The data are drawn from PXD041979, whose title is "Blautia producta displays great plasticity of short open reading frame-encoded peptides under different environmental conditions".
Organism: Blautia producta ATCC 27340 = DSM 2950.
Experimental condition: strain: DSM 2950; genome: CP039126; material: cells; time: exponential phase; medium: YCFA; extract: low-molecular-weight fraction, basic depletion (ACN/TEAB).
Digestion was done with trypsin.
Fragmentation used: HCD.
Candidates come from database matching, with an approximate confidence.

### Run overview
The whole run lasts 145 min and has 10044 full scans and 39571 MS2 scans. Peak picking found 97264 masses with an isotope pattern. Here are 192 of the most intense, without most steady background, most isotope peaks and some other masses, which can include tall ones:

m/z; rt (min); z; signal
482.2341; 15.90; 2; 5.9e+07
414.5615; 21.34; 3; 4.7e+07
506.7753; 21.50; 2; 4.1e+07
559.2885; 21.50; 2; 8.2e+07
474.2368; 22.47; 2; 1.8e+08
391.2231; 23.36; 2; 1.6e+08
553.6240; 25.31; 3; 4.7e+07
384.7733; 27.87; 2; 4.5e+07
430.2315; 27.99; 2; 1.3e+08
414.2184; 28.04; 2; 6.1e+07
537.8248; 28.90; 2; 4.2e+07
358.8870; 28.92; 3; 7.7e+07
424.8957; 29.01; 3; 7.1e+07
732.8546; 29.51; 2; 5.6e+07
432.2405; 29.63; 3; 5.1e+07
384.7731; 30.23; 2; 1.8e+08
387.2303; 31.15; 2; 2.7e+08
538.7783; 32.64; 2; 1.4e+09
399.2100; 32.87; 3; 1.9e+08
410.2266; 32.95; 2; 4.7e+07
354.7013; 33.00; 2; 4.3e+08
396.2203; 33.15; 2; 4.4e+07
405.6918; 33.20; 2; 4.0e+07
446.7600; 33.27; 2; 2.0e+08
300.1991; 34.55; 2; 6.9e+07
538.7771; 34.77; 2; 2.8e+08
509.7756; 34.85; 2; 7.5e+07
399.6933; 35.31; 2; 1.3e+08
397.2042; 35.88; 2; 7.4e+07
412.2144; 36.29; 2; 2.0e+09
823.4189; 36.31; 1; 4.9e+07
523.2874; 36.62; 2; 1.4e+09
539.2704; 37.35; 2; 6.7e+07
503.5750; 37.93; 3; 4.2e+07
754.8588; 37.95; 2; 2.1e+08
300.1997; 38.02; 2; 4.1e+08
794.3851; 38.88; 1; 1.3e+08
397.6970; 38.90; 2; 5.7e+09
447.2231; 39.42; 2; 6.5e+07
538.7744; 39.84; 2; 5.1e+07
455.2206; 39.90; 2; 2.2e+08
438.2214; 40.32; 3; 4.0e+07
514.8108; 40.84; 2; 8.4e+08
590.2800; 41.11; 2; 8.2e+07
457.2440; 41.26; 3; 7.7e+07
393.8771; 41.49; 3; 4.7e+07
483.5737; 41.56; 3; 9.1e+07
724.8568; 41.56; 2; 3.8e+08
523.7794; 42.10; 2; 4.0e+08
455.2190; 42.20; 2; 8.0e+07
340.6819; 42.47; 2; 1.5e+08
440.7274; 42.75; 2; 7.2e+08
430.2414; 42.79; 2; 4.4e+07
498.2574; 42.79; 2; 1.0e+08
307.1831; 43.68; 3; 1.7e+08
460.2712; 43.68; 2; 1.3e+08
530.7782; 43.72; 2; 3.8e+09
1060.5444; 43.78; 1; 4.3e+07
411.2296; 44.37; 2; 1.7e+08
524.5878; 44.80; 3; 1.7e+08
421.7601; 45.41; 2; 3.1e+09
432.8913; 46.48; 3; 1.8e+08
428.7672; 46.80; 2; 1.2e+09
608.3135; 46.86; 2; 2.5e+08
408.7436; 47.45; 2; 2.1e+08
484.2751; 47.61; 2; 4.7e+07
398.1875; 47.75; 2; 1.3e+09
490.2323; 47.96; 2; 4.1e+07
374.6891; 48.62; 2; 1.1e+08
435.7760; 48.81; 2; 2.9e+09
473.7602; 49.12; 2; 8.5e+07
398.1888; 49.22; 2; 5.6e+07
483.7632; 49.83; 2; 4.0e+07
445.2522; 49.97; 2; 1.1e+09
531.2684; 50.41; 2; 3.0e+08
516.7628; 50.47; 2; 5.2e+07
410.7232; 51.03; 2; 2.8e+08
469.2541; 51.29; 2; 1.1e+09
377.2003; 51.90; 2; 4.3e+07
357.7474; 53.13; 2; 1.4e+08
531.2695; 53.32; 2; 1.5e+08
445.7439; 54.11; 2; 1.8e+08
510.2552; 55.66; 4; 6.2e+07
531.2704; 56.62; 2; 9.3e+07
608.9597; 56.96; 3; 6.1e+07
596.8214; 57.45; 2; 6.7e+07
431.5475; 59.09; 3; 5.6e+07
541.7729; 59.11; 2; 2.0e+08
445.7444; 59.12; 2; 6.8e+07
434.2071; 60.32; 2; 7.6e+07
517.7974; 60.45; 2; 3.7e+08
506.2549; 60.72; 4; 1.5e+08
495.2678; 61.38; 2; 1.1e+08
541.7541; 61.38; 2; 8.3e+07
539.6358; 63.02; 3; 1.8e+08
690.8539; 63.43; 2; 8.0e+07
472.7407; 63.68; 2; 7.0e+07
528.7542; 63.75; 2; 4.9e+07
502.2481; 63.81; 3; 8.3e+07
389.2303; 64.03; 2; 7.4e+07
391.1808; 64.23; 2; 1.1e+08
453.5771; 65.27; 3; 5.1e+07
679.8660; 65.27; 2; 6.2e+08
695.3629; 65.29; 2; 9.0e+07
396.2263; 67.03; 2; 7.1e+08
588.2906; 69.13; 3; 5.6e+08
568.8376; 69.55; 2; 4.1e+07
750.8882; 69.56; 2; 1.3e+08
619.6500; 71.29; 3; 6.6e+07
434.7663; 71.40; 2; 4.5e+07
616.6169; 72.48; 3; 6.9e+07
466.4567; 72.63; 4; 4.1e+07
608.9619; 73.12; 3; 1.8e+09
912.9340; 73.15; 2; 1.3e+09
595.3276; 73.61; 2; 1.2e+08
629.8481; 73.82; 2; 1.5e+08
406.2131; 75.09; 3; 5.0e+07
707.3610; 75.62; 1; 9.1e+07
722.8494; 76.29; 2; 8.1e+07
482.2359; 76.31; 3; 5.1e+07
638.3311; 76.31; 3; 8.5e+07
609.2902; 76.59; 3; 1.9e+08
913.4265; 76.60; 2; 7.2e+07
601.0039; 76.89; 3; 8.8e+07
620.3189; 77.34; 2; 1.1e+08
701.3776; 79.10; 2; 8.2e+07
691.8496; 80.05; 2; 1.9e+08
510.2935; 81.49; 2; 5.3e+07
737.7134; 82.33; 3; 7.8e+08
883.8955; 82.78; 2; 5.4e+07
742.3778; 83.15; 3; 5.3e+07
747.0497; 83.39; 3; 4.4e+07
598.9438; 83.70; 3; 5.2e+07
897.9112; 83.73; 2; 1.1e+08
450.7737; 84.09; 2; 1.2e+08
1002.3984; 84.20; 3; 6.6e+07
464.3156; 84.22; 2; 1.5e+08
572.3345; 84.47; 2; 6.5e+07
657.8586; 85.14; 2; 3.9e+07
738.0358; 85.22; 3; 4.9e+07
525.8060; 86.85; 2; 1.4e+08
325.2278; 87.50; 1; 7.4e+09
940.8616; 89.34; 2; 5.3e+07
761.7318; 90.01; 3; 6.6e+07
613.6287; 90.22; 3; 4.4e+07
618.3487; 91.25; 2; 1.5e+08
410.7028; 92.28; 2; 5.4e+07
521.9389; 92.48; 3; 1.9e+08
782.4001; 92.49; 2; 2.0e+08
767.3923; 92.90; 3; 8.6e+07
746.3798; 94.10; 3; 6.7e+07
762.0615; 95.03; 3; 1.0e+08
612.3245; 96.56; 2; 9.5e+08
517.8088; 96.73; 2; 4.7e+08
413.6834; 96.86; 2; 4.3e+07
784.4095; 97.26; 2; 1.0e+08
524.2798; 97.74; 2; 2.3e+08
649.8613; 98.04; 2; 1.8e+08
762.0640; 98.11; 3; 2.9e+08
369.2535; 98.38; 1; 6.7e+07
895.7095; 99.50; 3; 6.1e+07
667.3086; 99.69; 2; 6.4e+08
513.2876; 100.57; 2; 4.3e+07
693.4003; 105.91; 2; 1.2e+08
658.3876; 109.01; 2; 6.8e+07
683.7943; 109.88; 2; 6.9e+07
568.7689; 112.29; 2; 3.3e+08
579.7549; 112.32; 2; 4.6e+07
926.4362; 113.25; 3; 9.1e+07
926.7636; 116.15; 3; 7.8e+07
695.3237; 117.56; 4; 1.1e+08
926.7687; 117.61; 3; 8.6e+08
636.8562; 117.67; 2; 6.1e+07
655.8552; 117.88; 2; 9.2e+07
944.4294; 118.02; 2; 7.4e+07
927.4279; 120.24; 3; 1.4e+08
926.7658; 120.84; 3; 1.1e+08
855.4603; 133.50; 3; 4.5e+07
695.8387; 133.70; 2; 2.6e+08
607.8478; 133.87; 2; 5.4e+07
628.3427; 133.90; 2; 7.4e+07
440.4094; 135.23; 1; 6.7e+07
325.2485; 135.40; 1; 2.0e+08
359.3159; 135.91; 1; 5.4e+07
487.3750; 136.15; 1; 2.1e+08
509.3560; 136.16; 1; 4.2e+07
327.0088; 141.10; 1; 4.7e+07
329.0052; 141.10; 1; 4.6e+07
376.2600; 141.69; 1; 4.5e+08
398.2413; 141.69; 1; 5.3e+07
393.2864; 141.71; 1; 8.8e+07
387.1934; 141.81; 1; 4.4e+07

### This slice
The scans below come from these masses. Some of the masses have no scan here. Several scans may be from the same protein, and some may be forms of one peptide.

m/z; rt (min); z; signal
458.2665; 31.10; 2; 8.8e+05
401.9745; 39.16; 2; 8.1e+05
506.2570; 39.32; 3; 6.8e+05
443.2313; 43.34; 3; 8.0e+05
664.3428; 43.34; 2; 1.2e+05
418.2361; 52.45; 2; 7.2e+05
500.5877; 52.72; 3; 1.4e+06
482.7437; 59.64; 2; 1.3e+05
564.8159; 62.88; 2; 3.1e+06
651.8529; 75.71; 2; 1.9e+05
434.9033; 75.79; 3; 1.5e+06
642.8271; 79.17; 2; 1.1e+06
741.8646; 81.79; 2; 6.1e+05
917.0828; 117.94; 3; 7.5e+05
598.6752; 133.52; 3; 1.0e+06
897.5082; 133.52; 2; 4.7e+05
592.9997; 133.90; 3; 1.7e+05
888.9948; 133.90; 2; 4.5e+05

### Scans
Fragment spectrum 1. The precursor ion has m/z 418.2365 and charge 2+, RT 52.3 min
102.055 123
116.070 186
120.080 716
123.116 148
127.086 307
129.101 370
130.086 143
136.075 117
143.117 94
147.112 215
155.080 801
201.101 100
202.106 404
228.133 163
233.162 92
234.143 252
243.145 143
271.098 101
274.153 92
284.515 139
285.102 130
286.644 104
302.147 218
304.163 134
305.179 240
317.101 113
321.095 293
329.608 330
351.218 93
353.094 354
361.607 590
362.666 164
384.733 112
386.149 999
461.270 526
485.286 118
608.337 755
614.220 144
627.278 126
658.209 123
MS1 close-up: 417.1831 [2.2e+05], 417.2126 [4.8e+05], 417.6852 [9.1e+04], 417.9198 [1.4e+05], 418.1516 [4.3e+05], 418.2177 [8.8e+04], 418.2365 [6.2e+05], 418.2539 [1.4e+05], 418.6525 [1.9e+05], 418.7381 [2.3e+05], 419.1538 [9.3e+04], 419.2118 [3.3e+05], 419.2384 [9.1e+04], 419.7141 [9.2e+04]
Peptide matches:
#1 GGIFGVASK (confidence 99%)
Protein: Amidophosphoribosyltransferase (GXM18_22940, A0ABX6JH45)
Peak assignments: 120.080 [imm. F]; 129.101 [y1-H2O+]; 130.086 [y1-NH3+]; 147.112 [y1+]; 228.133 [b3+]; 234.143 [y2+]; 304.163 [FGV internal]; 305.179 [y3+]; 461.270 [y5+]; 608.337 [y6+]

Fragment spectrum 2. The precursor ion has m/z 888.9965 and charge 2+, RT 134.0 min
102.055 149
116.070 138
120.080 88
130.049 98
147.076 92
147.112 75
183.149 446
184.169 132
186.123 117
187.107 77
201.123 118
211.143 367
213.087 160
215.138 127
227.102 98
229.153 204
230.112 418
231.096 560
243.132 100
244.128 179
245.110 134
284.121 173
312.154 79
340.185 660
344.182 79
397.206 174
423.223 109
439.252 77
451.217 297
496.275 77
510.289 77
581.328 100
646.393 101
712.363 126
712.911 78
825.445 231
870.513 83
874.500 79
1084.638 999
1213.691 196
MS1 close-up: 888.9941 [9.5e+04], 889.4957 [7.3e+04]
Peptide matches:
#1 (pyro)-QELPLEPIEVAAMLIK (confidence 90%)
Protein: Phage protein (GXM18_17845, A0ABX6JAP7)
Peak assignments: 102.055 [imm. E]; 147.112 [y1+]; 213.087 [a2+]; 340.185 [ELP internal]; 423.223 [a4+]; 439.252 [PIEV internal]; 451.217 [b4+]; 510.289 [PIEVA internal]; 581.328 [PIEVAA internal]; 646.393 [y6+]; 874.500 [y8+]; 1084.638 [y10+]; 1213.691 [y11+]

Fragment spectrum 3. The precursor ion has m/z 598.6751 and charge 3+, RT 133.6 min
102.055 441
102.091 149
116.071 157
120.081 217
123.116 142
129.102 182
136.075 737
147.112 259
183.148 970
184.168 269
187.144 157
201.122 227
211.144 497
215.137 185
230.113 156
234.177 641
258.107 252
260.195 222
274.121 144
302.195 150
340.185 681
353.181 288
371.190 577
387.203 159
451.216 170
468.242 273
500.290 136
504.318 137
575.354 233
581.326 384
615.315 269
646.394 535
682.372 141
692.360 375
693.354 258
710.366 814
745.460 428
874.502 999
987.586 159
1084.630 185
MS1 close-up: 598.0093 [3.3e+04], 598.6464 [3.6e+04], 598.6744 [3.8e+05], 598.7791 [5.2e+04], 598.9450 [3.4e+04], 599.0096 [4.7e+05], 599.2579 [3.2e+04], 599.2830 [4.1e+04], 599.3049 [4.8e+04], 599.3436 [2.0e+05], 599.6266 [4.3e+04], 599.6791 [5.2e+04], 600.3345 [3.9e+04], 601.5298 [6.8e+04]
Relative to scan 2, the neutral mass is about 17.03 Da heavier. Shared peaks include that scan's y1+, y6+, y8+ and y10+. Shifted by that mass: scan 2's b4+ to 468.242.
Peptide matches:
#1 QELPLEPIEVAAMLIK (confidence 99%)
Protein: Phage protein (GXM18_17845, A0ABX6JAP7)
Peak assignments: 102.055 [imm. E]; 129.102 [y1-H2O+]; 147.112 [y1+]; 183.148 [LP-CO internal]; 187.144 [y3++]; 211.144 [LP internal]; 230.113 [a2+]; 258.107 [b2+]; 260.195 [y2+]; 274.121 [AAM internal]; 340.185 [ELP internal]; 353.181 [b3-H2O+]; 371.190 [b3+]; 387.203 [AAML internal]; 451.216 [b4-NH3+]; 468.242 [b4+]; 504.318 [y4+]; 575.354 [y5+]; 581.326 [b5+]; 646.394 [y6+]; 682.372 [a6+]; 692.360 [b6-H2O+]; 710.366 [b6+]; 745.460 [y7+]; 874.502 [y8+]; 987.586 [y9+]; 1084.630 [y10+]

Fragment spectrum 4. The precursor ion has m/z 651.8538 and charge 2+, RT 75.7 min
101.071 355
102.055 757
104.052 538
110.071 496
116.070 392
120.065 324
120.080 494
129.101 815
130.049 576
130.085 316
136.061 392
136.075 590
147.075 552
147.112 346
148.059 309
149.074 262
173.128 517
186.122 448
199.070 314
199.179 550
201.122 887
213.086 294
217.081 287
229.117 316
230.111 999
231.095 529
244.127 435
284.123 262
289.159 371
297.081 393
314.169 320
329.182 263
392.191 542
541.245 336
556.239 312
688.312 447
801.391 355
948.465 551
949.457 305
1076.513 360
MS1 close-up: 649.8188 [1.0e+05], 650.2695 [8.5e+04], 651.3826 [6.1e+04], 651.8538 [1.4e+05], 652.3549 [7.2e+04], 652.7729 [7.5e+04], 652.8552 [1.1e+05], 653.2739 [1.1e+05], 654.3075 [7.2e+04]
Peptide matches:
#1 LIQFLFHDNR (confidence 99%)
Protein: Transposase (putative) YhgA-like domain-containing protein (GXM18_02200, A0ABX6J2V8)
Peak assignments: 101.071 [imm. Q]; 110.071 [imm. H]; 120.080 [imm. F]; 199.179 [a2+]; 289.159 [y2+]; 392.191 [y6-H2O++]; 541.245 [y4+]; 688.312 [y5+]; 801.391 [y6+]; 948.465 [y7+]; 1076.513 [y8+]

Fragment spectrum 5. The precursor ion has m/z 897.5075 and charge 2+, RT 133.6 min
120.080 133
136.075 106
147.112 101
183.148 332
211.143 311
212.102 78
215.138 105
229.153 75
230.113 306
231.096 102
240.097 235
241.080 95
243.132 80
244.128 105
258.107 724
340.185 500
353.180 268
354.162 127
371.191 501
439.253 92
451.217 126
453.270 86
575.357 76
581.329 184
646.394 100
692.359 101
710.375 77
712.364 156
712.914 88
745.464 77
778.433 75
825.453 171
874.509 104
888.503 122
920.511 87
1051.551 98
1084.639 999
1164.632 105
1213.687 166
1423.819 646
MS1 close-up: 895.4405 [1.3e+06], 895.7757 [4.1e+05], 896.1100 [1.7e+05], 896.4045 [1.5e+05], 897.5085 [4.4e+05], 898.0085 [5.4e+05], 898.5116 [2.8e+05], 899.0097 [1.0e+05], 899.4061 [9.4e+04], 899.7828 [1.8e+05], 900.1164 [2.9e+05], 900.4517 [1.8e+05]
The same neutral mass as scan 3, at another charge and at about the same time. The peaks in common include scan 3's b5+, b6+, y1+, y5+, y6+, y7+, y8+ and y10+.
Peptide matches:
#1 QELPLEPIEVAAMLIK (confidence 99%)
Protein: Phage protein (GXM18_17845, A0ABX6JAP7)
Peak assignments: 147.112 [y1+]; 183.148 [LP-CO internal]; 211.143 [LP internal]; 215.138 [EL-CO internal]; 230.113 [a2+]; 240.097 [b2-H2O+]; 241.080 [b2-NH3+]; 243.132 [EL internal]; 258.107 [b2+]; 340.185 [ELP internal]; 353.180 [b3-H2O+]; 354.162 [b3-NH3+]; 371.191 [b3+]; 439.253 [PIEV internal]; 451.217 [b4-NH3+]; 453.270 [ELPL internal]; 575.357 [y5+]; 581.329 [b5+]; 646.394 [y6+]; 692.359 [b6-H2O+]; 710.375 [b6+]; 745.464 [y7+]; 874.509 [y8+]; 888.503 [prec-H2O++]; 920.511 [b8+]; 1084.639 [y10+]; 1213.687 [y11+]; 1423.819 [y13+]

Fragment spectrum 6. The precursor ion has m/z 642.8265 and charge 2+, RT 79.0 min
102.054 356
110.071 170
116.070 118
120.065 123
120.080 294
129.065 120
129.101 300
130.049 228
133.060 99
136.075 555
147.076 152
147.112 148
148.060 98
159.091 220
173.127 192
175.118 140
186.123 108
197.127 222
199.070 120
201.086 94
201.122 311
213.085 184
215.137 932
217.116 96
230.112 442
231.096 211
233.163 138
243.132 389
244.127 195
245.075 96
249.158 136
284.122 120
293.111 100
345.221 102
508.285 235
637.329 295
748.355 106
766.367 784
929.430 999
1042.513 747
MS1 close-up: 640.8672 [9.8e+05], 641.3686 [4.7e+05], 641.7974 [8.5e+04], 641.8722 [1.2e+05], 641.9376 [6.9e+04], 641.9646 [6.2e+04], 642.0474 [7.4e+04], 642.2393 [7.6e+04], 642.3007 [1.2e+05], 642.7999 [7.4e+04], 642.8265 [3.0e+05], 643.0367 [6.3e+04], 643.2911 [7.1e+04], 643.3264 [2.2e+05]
Peptide matches:
#1 EILYEEYGLR (confidence 99%)
Protein: Transposase (putative) YhgA-like domain-containing protein (GXM18_02200, A0ABX6J2V8)
Peak assignments: 102.054 [a1+]; 136.075 [imm. Y]; 175.118 [y1+]; 215.137 [a2+]; 243.132 [b2+]; 293.111 [YE internal]; 345.221 [y3+]; 508.285 [y4+]; 637.329 [y5+]; 748.355 [y6-H2O+]; 766.367 [y6+]; 929.430 [y7+]; 1042.513 [y8+]

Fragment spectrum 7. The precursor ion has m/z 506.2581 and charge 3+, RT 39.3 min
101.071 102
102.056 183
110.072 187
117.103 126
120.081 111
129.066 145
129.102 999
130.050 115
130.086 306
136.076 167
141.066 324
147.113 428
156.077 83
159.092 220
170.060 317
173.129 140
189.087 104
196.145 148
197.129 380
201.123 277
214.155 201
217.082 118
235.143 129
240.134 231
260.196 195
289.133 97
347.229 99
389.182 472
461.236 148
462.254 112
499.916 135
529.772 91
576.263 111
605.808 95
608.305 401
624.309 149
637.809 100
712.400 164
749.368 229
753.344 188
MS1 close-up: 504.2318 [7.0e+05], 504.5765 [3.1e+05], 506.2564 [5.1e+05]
Peptide matches:
#1 QISEM(ox)QAHIDSLK isolated at M+1 (confidence 99%)
Protein: Phage protein (GXM18_17845, A0ABX6JAP7)
Peak assignments: 101.071 [a1+]; 102.056 [imm. E]; 110.072 [imm. H]; 129.102 [y1-H2O+]; 130.086 [y1-NH3+]; 147.113 [y1+]; 214.155 [a2+]; 260.196 [y2+]; 347.229 [y3+]; 462.254 [y4+]; 499.916 [prec-H2O+++]; 529.772 [y9++]; 576.263 [b10-H2O++]; 605.808 [y11-CH4SO++]; 637.809 [y11++]; 712.400 [y6+]

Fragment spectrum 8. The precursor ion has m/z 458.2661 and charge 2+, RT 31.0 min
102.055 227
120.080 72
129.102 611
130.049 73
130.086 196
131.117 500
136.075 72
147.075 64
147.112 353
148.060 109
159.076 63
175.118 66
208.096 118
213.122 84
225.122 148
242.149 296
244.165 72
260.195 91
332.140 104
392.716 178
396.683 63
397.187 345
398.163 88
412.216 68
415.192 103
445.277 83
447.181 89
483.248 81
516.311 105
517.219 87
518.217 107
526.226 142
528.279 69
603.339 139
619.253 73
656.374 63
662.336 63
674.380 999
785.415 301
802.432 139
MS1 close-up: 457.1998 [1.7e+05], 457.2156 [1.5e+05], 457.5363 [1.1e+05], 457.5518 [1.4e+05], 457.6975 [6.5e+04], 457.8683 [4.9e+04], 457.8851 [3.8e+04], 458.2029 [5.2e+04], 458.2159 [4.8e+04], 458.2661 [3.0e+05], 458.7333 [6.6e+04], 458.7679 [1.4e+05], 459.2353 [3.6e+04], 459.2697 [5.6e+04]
Peptide matches:
#1 LQASANALK (confidence 99%)
Protein: L-lactate dehydrogenase (ldh, A0ABX6JEK3)
Peak assignments: 129.102 [y1-H2O+]; 130.086 [y1-NH3+]; 147.112 [y1+]; 159.076 [AS internal]; 225.122 [b2-NH3+]; 242.149 [b2+]; 260.195 [y2+]; 392.716 [y8-H2O++]; 445.277 [y4+]; 516.311 [y5+]; 603.339 [y6+]; 656.374 [y7-H2O+]; 674.380 [y7+]; 785.415 [y8-NH3+]; 802.432 [y8+]

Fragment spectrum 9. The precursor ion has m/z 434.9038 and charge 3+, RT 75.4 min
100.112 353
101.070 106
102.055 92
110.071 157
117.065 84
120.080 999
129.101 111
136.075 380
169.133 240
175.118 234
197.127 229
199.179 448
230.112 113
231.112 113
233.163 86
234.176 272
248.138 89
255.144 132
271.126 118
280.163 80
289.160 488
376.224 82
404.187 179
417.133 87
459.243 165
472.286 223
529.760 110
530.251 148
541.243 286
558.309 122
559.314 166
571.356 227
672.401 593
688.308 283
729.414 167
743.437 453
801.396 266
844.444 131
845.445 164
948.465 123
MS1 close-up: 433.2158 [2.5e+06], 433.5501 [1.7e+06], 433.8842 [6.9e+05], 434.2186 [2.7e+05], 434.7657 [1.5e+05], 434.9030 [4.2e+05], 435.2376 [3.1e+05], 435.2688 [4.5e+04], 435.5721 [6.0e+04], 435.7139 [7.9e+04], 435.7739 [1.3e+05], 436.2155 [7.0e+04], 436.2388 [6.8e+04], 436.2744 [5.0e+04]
Same neutral mass as scan 4, at another charge and at about the same time. Shared peaks include that scan's y2+, y4+, y5+, y6+ and y7+.
Peptide matches:
#1 LIQFLFHDNR (confidence 99%)
Protein: Transposase (putative) YhgA-like domain-containing protein (GXM18_02200, A0ABX6J2V8)
Peak assignments: 101.070 [imm. Q]; 110.071 [imm. H]; 120.080 [imm. F]; 175.118 [y1+]; 199.179 [a2+]; 271.126 [y4++]; 289.160 [y2+]; 404.187 [y3+]; 529.760 [y8-H2O++]; 530.251 [y8-NH3++]; 541.243 [y4+]; 688.308 [y5+]; 801.396 [y6+]; 948.465 [y7+]

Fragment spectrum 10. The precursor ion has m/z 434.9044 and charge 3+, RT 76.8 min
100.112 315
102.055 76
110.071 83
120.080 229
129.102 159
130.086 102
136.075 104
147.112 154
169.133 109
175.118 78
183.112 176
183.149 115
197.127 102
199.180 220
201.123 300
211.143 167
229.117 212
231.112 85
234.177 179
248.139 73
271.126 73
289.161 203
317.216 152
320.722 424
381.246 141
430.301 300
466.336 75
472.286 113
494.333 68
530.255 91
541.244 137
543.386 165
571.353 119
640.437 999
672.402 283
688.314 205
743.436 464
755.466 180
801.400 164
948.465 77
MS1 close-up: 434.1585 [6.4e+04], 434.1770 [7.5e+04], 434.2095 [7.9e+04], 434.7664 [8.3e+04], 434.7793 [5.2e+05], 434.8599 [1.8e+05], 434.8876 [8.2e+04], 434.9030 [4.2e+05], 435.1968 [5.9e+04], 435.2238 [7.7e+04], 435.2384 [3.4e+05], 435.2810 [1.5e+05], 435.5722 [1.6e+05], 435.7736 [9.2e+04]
The same neutral mass as scan 4, in a different charge state. Shared peaks include that scan's y2+, y4+, y5+, y6+ and y7+.
Peptide matches:
#1 LIQFLFHDNR (confidence 99%)
Protein: Transposase (putative) YhgA-like domain-containing protein (GXM18_02200, A0ABX6J2V8)
Peak assignments: 110.071 [imm. H]; 120.080 [imm. F]; 175.118 [y1+]; 199.180 [a2+]; 271.126 [y4++]; 289.161 [y2+]; 530.255 [y8-NH3++]; 541.244 [y4+]; 688.314 [y5+]; 801.400 [y6+]; 948.465 [y7+]
Probable co-eluting peptide: IDPLIGLK (2+, m/z 434.78): 147.112 [y1+]; 229.117 [b2+]; 317.216 [y3+]; 430.301 [y4+]; 543.386 [y5+]; 640.437 [y6+]; 755.466 [y7+]

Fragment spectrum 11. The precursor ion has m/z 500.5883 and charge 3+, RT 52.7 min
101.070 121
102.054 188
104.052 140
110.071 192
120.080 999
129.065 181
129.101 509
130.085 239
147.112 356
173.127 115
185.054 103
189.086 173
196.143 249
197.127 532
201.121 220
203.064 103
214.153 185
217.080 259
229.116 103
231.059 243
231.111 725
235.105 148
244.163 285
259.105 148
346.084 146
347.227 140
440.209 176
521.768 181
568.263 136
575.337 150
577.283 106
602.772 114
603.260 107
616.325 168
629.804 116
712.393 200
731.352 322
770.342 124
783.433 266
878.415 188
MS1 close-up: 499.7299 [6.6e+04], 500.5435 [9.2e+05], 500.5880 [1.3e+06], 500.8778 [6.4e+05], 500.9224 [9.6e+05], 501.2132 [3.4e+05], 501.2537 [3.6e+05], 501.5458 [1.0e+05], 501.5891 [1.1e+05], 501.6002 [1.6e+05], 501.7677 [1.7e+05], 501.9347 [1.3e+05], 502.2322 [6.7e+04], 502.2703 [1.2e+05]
Peptide matches:
#1 QISEMQAHIDSLK (confidence 99%)
Protein: Phage protein (GXM18_17845, A0ABX6JAP7)
Peak assignments: 101.070 [a1+]; 102.054 [imm. E]; 104.052 [imm. M]; 110.071 [imm. H]; 129.101 [y1-H2O+]; 130.085 [y1-NH3+]; 147.112 [y1+]; 214.153 [a2+]; 347.227 [y3+]; 440.209 [b4-H2O+]; 521.768 [y9++]; 568.263 [b10-H2O++]; 575.337 [y5+]; 577.283 [y10-H2O++]; 629.804 [y11++]; 712.393 [y6+]; 770.342 [b7-H2O+]; 783.433 [y7+]

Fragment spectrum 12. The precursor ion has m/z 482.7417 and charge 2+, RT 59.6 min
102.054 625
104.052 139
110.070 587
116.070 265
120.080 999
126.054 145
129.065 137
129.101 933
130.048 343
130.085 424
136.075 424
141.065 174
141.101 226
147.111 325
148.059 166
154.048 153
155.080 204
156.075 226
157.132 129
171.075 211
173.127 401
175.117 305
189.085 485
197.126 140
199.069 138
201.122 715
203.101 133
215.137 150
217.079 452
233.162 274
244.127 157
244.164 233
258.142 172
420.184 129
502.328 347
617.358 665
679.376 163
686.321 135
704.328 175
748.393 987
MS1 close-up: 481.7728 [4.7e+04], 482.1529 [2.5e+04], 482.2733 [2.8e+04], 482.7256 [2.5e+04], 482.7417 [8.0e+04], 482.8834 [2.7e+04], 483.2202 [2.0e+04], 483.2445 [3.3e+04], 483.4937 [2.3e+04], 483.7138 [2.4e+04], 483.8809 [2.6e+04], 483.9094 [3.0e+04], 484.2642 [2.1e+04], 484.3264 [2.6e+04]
Peptide matches:
#1 SEMDLITR (confidence 80%)
Protein: Amidophosphoribosyltransferase (GXM18_22940, A0ABX6JH45), if the peptide is right
Peak assignments: 102.054 [imm. E]; 104.052 [imm. M]; 175.117 [y1+]; 189.085 [a2+]; 199.069 [b2-H2O+]; 217.079 [b2+]; 502.328 [y4+]; 617.358 [y5+]; 748.393 [y6+]

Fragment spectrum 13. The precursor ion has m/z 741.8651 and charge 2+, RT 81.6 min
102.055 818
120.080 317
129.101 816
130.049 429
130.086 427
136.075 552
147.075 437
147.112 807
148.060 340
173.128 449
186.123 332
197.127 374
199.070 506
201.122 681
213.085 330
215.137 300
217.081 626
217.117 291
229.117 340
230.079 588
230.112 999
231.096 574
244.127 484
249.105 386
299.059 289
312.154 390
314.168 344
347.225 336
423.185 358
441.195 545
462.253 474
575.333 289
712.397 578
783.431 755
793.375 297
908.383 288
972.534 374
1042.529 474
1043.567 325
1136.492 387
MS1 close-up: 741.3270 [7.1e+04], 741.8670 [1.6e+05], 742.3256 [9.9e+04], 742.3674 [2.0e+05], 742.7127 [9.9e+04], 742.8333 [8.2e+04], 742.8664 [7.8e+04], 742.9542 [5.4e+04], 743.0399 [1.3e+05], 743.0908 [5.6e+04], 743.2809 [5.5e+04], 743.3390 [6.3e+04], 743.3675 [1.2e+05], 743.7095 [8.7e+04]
Relative to scan 11, the neutral mass is about 17.03 Da lighter. Recurring here: scan 11's y1+, y3+, y5+, y6+ and y7+.
Peptide matches:
#1 (pyro)-QISEMQAHIDSLK (confidence 99%)
Protein: Phage protein (GXM18_17845, A0ABX6JAP7)
Peak assignments: 102.055 [imm. E]; 129.101 [y1-H2O+]; 130.086 [y1-NH3+]; 147.112 [y1+]; 197.127 [a2+]; 312.154 [b3+]; 347.225 [y3+]; 423.185 [b4-H2O+]; 441.195 [b4+]; 462.253 [y4+]; 575.333 [y5+]; 712.397 [y6+]; 783.431 [y7+]; 908.383 [b8+]; 1042.529 [y9+]; 1136.492 [b10+]

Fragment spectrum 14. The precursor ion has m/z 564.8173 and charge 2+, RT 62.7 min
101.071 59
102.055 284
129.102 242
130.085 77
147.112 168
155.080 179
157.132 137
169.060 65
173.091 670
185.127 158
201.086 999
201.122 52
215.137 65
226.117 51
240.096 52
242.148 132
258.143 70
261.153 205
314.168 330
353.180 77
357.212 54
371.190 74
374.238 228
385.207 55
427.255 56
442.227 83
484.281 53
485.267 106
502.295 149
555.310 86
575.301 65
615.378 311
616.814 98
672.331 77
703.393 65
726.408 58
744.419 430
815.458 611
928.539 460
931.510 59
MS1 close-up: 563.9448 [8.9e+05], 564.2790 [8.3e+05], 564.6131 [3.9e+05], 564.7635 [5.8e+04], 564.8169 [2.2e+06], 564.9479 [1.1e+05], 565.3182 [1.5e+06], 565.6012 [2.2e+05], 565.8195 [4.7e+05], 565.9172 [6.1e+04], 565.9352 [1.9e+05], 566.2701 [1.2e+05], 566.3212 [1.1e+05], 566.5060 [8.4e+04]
Peptide matches:
#1 AELAELQLNK (confidence 99%)
Protein: Phage protein (GXM18_17845, A0ABX6JAP7)
Peak assignments: 101.071 [imm. Q]; 102.055 [imm. E]; 129.102 [y1-H2O+]; 130.085 [y1-NH3+]; 147.112 [y1+]; 157.132 [LA-CO internal]; 173.091 [a2+]; 185.127 [LA internal]; 201.086 [b2+]; 242.148 [LQ internal]; 261.153 [y2+]; 314.168 [b3+]; 353.180 [ELQ-H2O internal]; 357.212 [y3-NH3+]; 371.190 [ELQ internal]; 374.238 [y3+]; 385.207 [b4+]; 427.255 [LAEL internal]; 442.227 [AELQ internal]; 484.281 [y4-H2O+]; 485.267 [y4-NH3+]; 502.295 [y4+]; 615.378 [y5+]; 726.408 [y6-H2O+]; 744.419 [y6+]; 815.458 [y7+]; 928.539 [y8+]

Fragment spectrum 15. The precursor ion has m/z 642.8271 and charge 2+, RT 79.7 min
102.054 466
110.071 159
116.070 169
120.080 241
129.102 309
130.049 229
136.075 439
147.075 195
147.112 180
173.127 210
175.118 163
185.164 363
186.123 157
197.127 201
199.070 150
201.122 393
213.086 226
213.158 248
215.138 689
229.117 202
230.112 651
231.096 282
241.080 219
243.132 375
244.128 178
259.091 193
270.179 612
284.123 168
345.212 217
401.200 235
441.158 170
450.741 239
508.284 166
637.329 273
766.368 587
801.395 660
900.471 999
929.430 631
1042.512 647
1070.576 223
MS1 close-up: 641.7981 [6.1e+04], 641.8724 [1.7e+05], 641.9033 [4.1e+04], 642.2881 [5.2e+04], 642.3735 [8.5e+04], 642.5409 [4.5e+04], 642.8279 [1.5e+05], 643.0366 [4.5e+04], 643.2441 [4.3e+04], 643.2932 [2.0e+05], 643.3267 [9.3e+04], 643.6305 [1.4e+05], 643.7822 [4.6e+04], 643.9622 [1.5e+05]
The same precursor as scan 6. The peaks in common include that scan's b2+, y1+, y4+, y5+, y6+, y7+ and y8+.
Peptide matches:
#1 EILYEEYGLR (confidence 99%)
Protein: Transposase (putative) YhgA-like domain-containing protein (GXM18_02200, A0ABX6J2V8)
Peak assignments: 102.054 [a1+]; 136.075 [imm. Y]; 175.118 [y1+]; 215.138 [a2+]; 243.132 [b2+]; 508.284 [y4+]; 637.329 [y5+]; 766.368 [y6+]; 929.430 [y7+]; 1042.512 [y8+]

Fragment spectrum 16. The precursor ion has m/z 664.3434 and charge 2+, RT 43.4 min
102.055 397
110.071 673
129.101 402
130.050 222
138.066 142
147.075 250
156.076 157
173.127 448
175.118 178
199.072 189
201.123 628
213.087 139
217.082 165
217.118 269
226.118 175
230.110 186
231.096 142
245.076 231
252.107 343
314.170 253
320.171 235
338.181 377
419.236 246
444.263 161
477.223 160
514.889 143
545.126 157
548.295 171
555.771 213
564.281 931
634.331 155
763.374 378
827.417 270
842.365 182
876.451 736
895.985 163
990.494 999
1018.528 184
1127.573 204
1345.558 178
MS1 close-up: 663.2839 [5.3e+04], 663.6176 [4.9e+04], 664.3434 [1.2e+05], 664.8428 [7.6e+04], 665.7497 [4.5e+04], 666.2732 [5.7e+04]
Peptide matches:
#1 SIHNIENTPFR (confidence 99%)
Protein: Amidophosphoribosyltransferase (GXM18_22940, A0ABX6JH45)
Peak assignments: 102.055 [imm. E]; 110.071 [imm. H]; 173.127 [a2+]; 175.118 [y1+]; 201.123 [b2+]; 252.107 [HN internal]; 320.171 [b3-H2O+]; 338.181 [b3+]; 419.236 [y3+]; 555.771 [y9-NH3++]; 564.281 [y9++]; 634.331 [y5+]; 763.374 [y6+]; 876.451 [y7+]; 990.494 [y8+]; 1127.573 [y9+]

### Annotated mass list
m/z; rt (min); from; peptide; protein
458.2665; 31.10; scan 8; LQASANALK; ldh
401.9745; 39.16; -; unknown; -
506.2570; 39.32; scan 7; QISEM(ox)QAHIDSLK isolated at M+1; Phage protein (A0ABX6JAP7)
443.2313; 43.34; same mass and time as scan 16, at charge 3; SIHNIENTPFR; Amidophosphoribosyltransferase (A0ABX6JH45)
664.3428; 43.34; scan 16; SIHNIENTPFR; Amidophosphoribosyltransferase (A0ABX6JH45)
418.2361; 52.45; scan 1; GGIFGVASK; Amidophosphoribosyltransferase (A0ABX6JH45)
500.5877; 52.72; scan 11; QISEMQAHIDSLK; Phage protein (A0ABX6JAP7)
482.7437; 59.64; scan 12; SEMDLITR (uncertain); Amidophosphoribosyltransferase (A0ABX6JH45), if the peptide is right
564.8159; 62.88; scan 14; AELAELQLNK; Phage protein (A0ABX6JAP7)
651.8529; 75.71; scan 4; LIQFLFHDNR; Transposase (putative) YhgA-like domain-containing protein (A0ABX6J2V8)
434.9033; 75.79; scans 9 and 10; LIQFLFHDNR; Transposase (putative) YhgA-like domain-containing protein (A0ABX6J2V8)
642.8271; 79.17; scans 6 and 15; EILYEEYGLR; Transposase (putative) YhgA-like domain-containing protein (A0ABX6J2V8)
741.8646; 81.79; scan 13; (pyro)-QISEMQAHIDSLK; Phage protein (A0ABX6JAP7)
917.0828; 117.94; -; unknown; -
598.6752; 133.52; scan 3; QELPLEPIEVAAMLIK; Phage protein (A0ABX6JAP7)
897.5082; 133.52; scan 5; QELPLEPIEVAAMLIK; Phage protein (A0ABX6JAP7)
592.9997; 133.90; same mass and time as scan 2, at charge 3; (pyro)-QELPLEPIEVAAMLIK; Phage protein (A0ABX6JAP7)
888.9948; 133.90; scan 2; (pyro)-QELPLEPIEVAAMLIK; Phage protein (A0ABX6JAP7)

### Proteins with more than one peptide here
- Scans 1 and 16: 2 peptides of Amidophosphoribosyltransferase (GXM18_22940, A0ABX6JH45). These scans cover residues 2-10 and 45-55 of its 473 residues. Scan 12 may belong here too.
- Scans 2, 3, 5, 7, 11, 13 and 14: 3 peptides of Phage protein (GXM18_17845, A0ABX6JAP7). These scans cover residues 61-99 of its 146 residues.
- Scans 4, 6, 9, 10 and 15: 2 peptides of Transposase (putative) YhgA-like domain-containing protein (GXM18_02200, A0ABX6J2V8). These scans cover residues 297-306 and 321-330 of its 341 residues.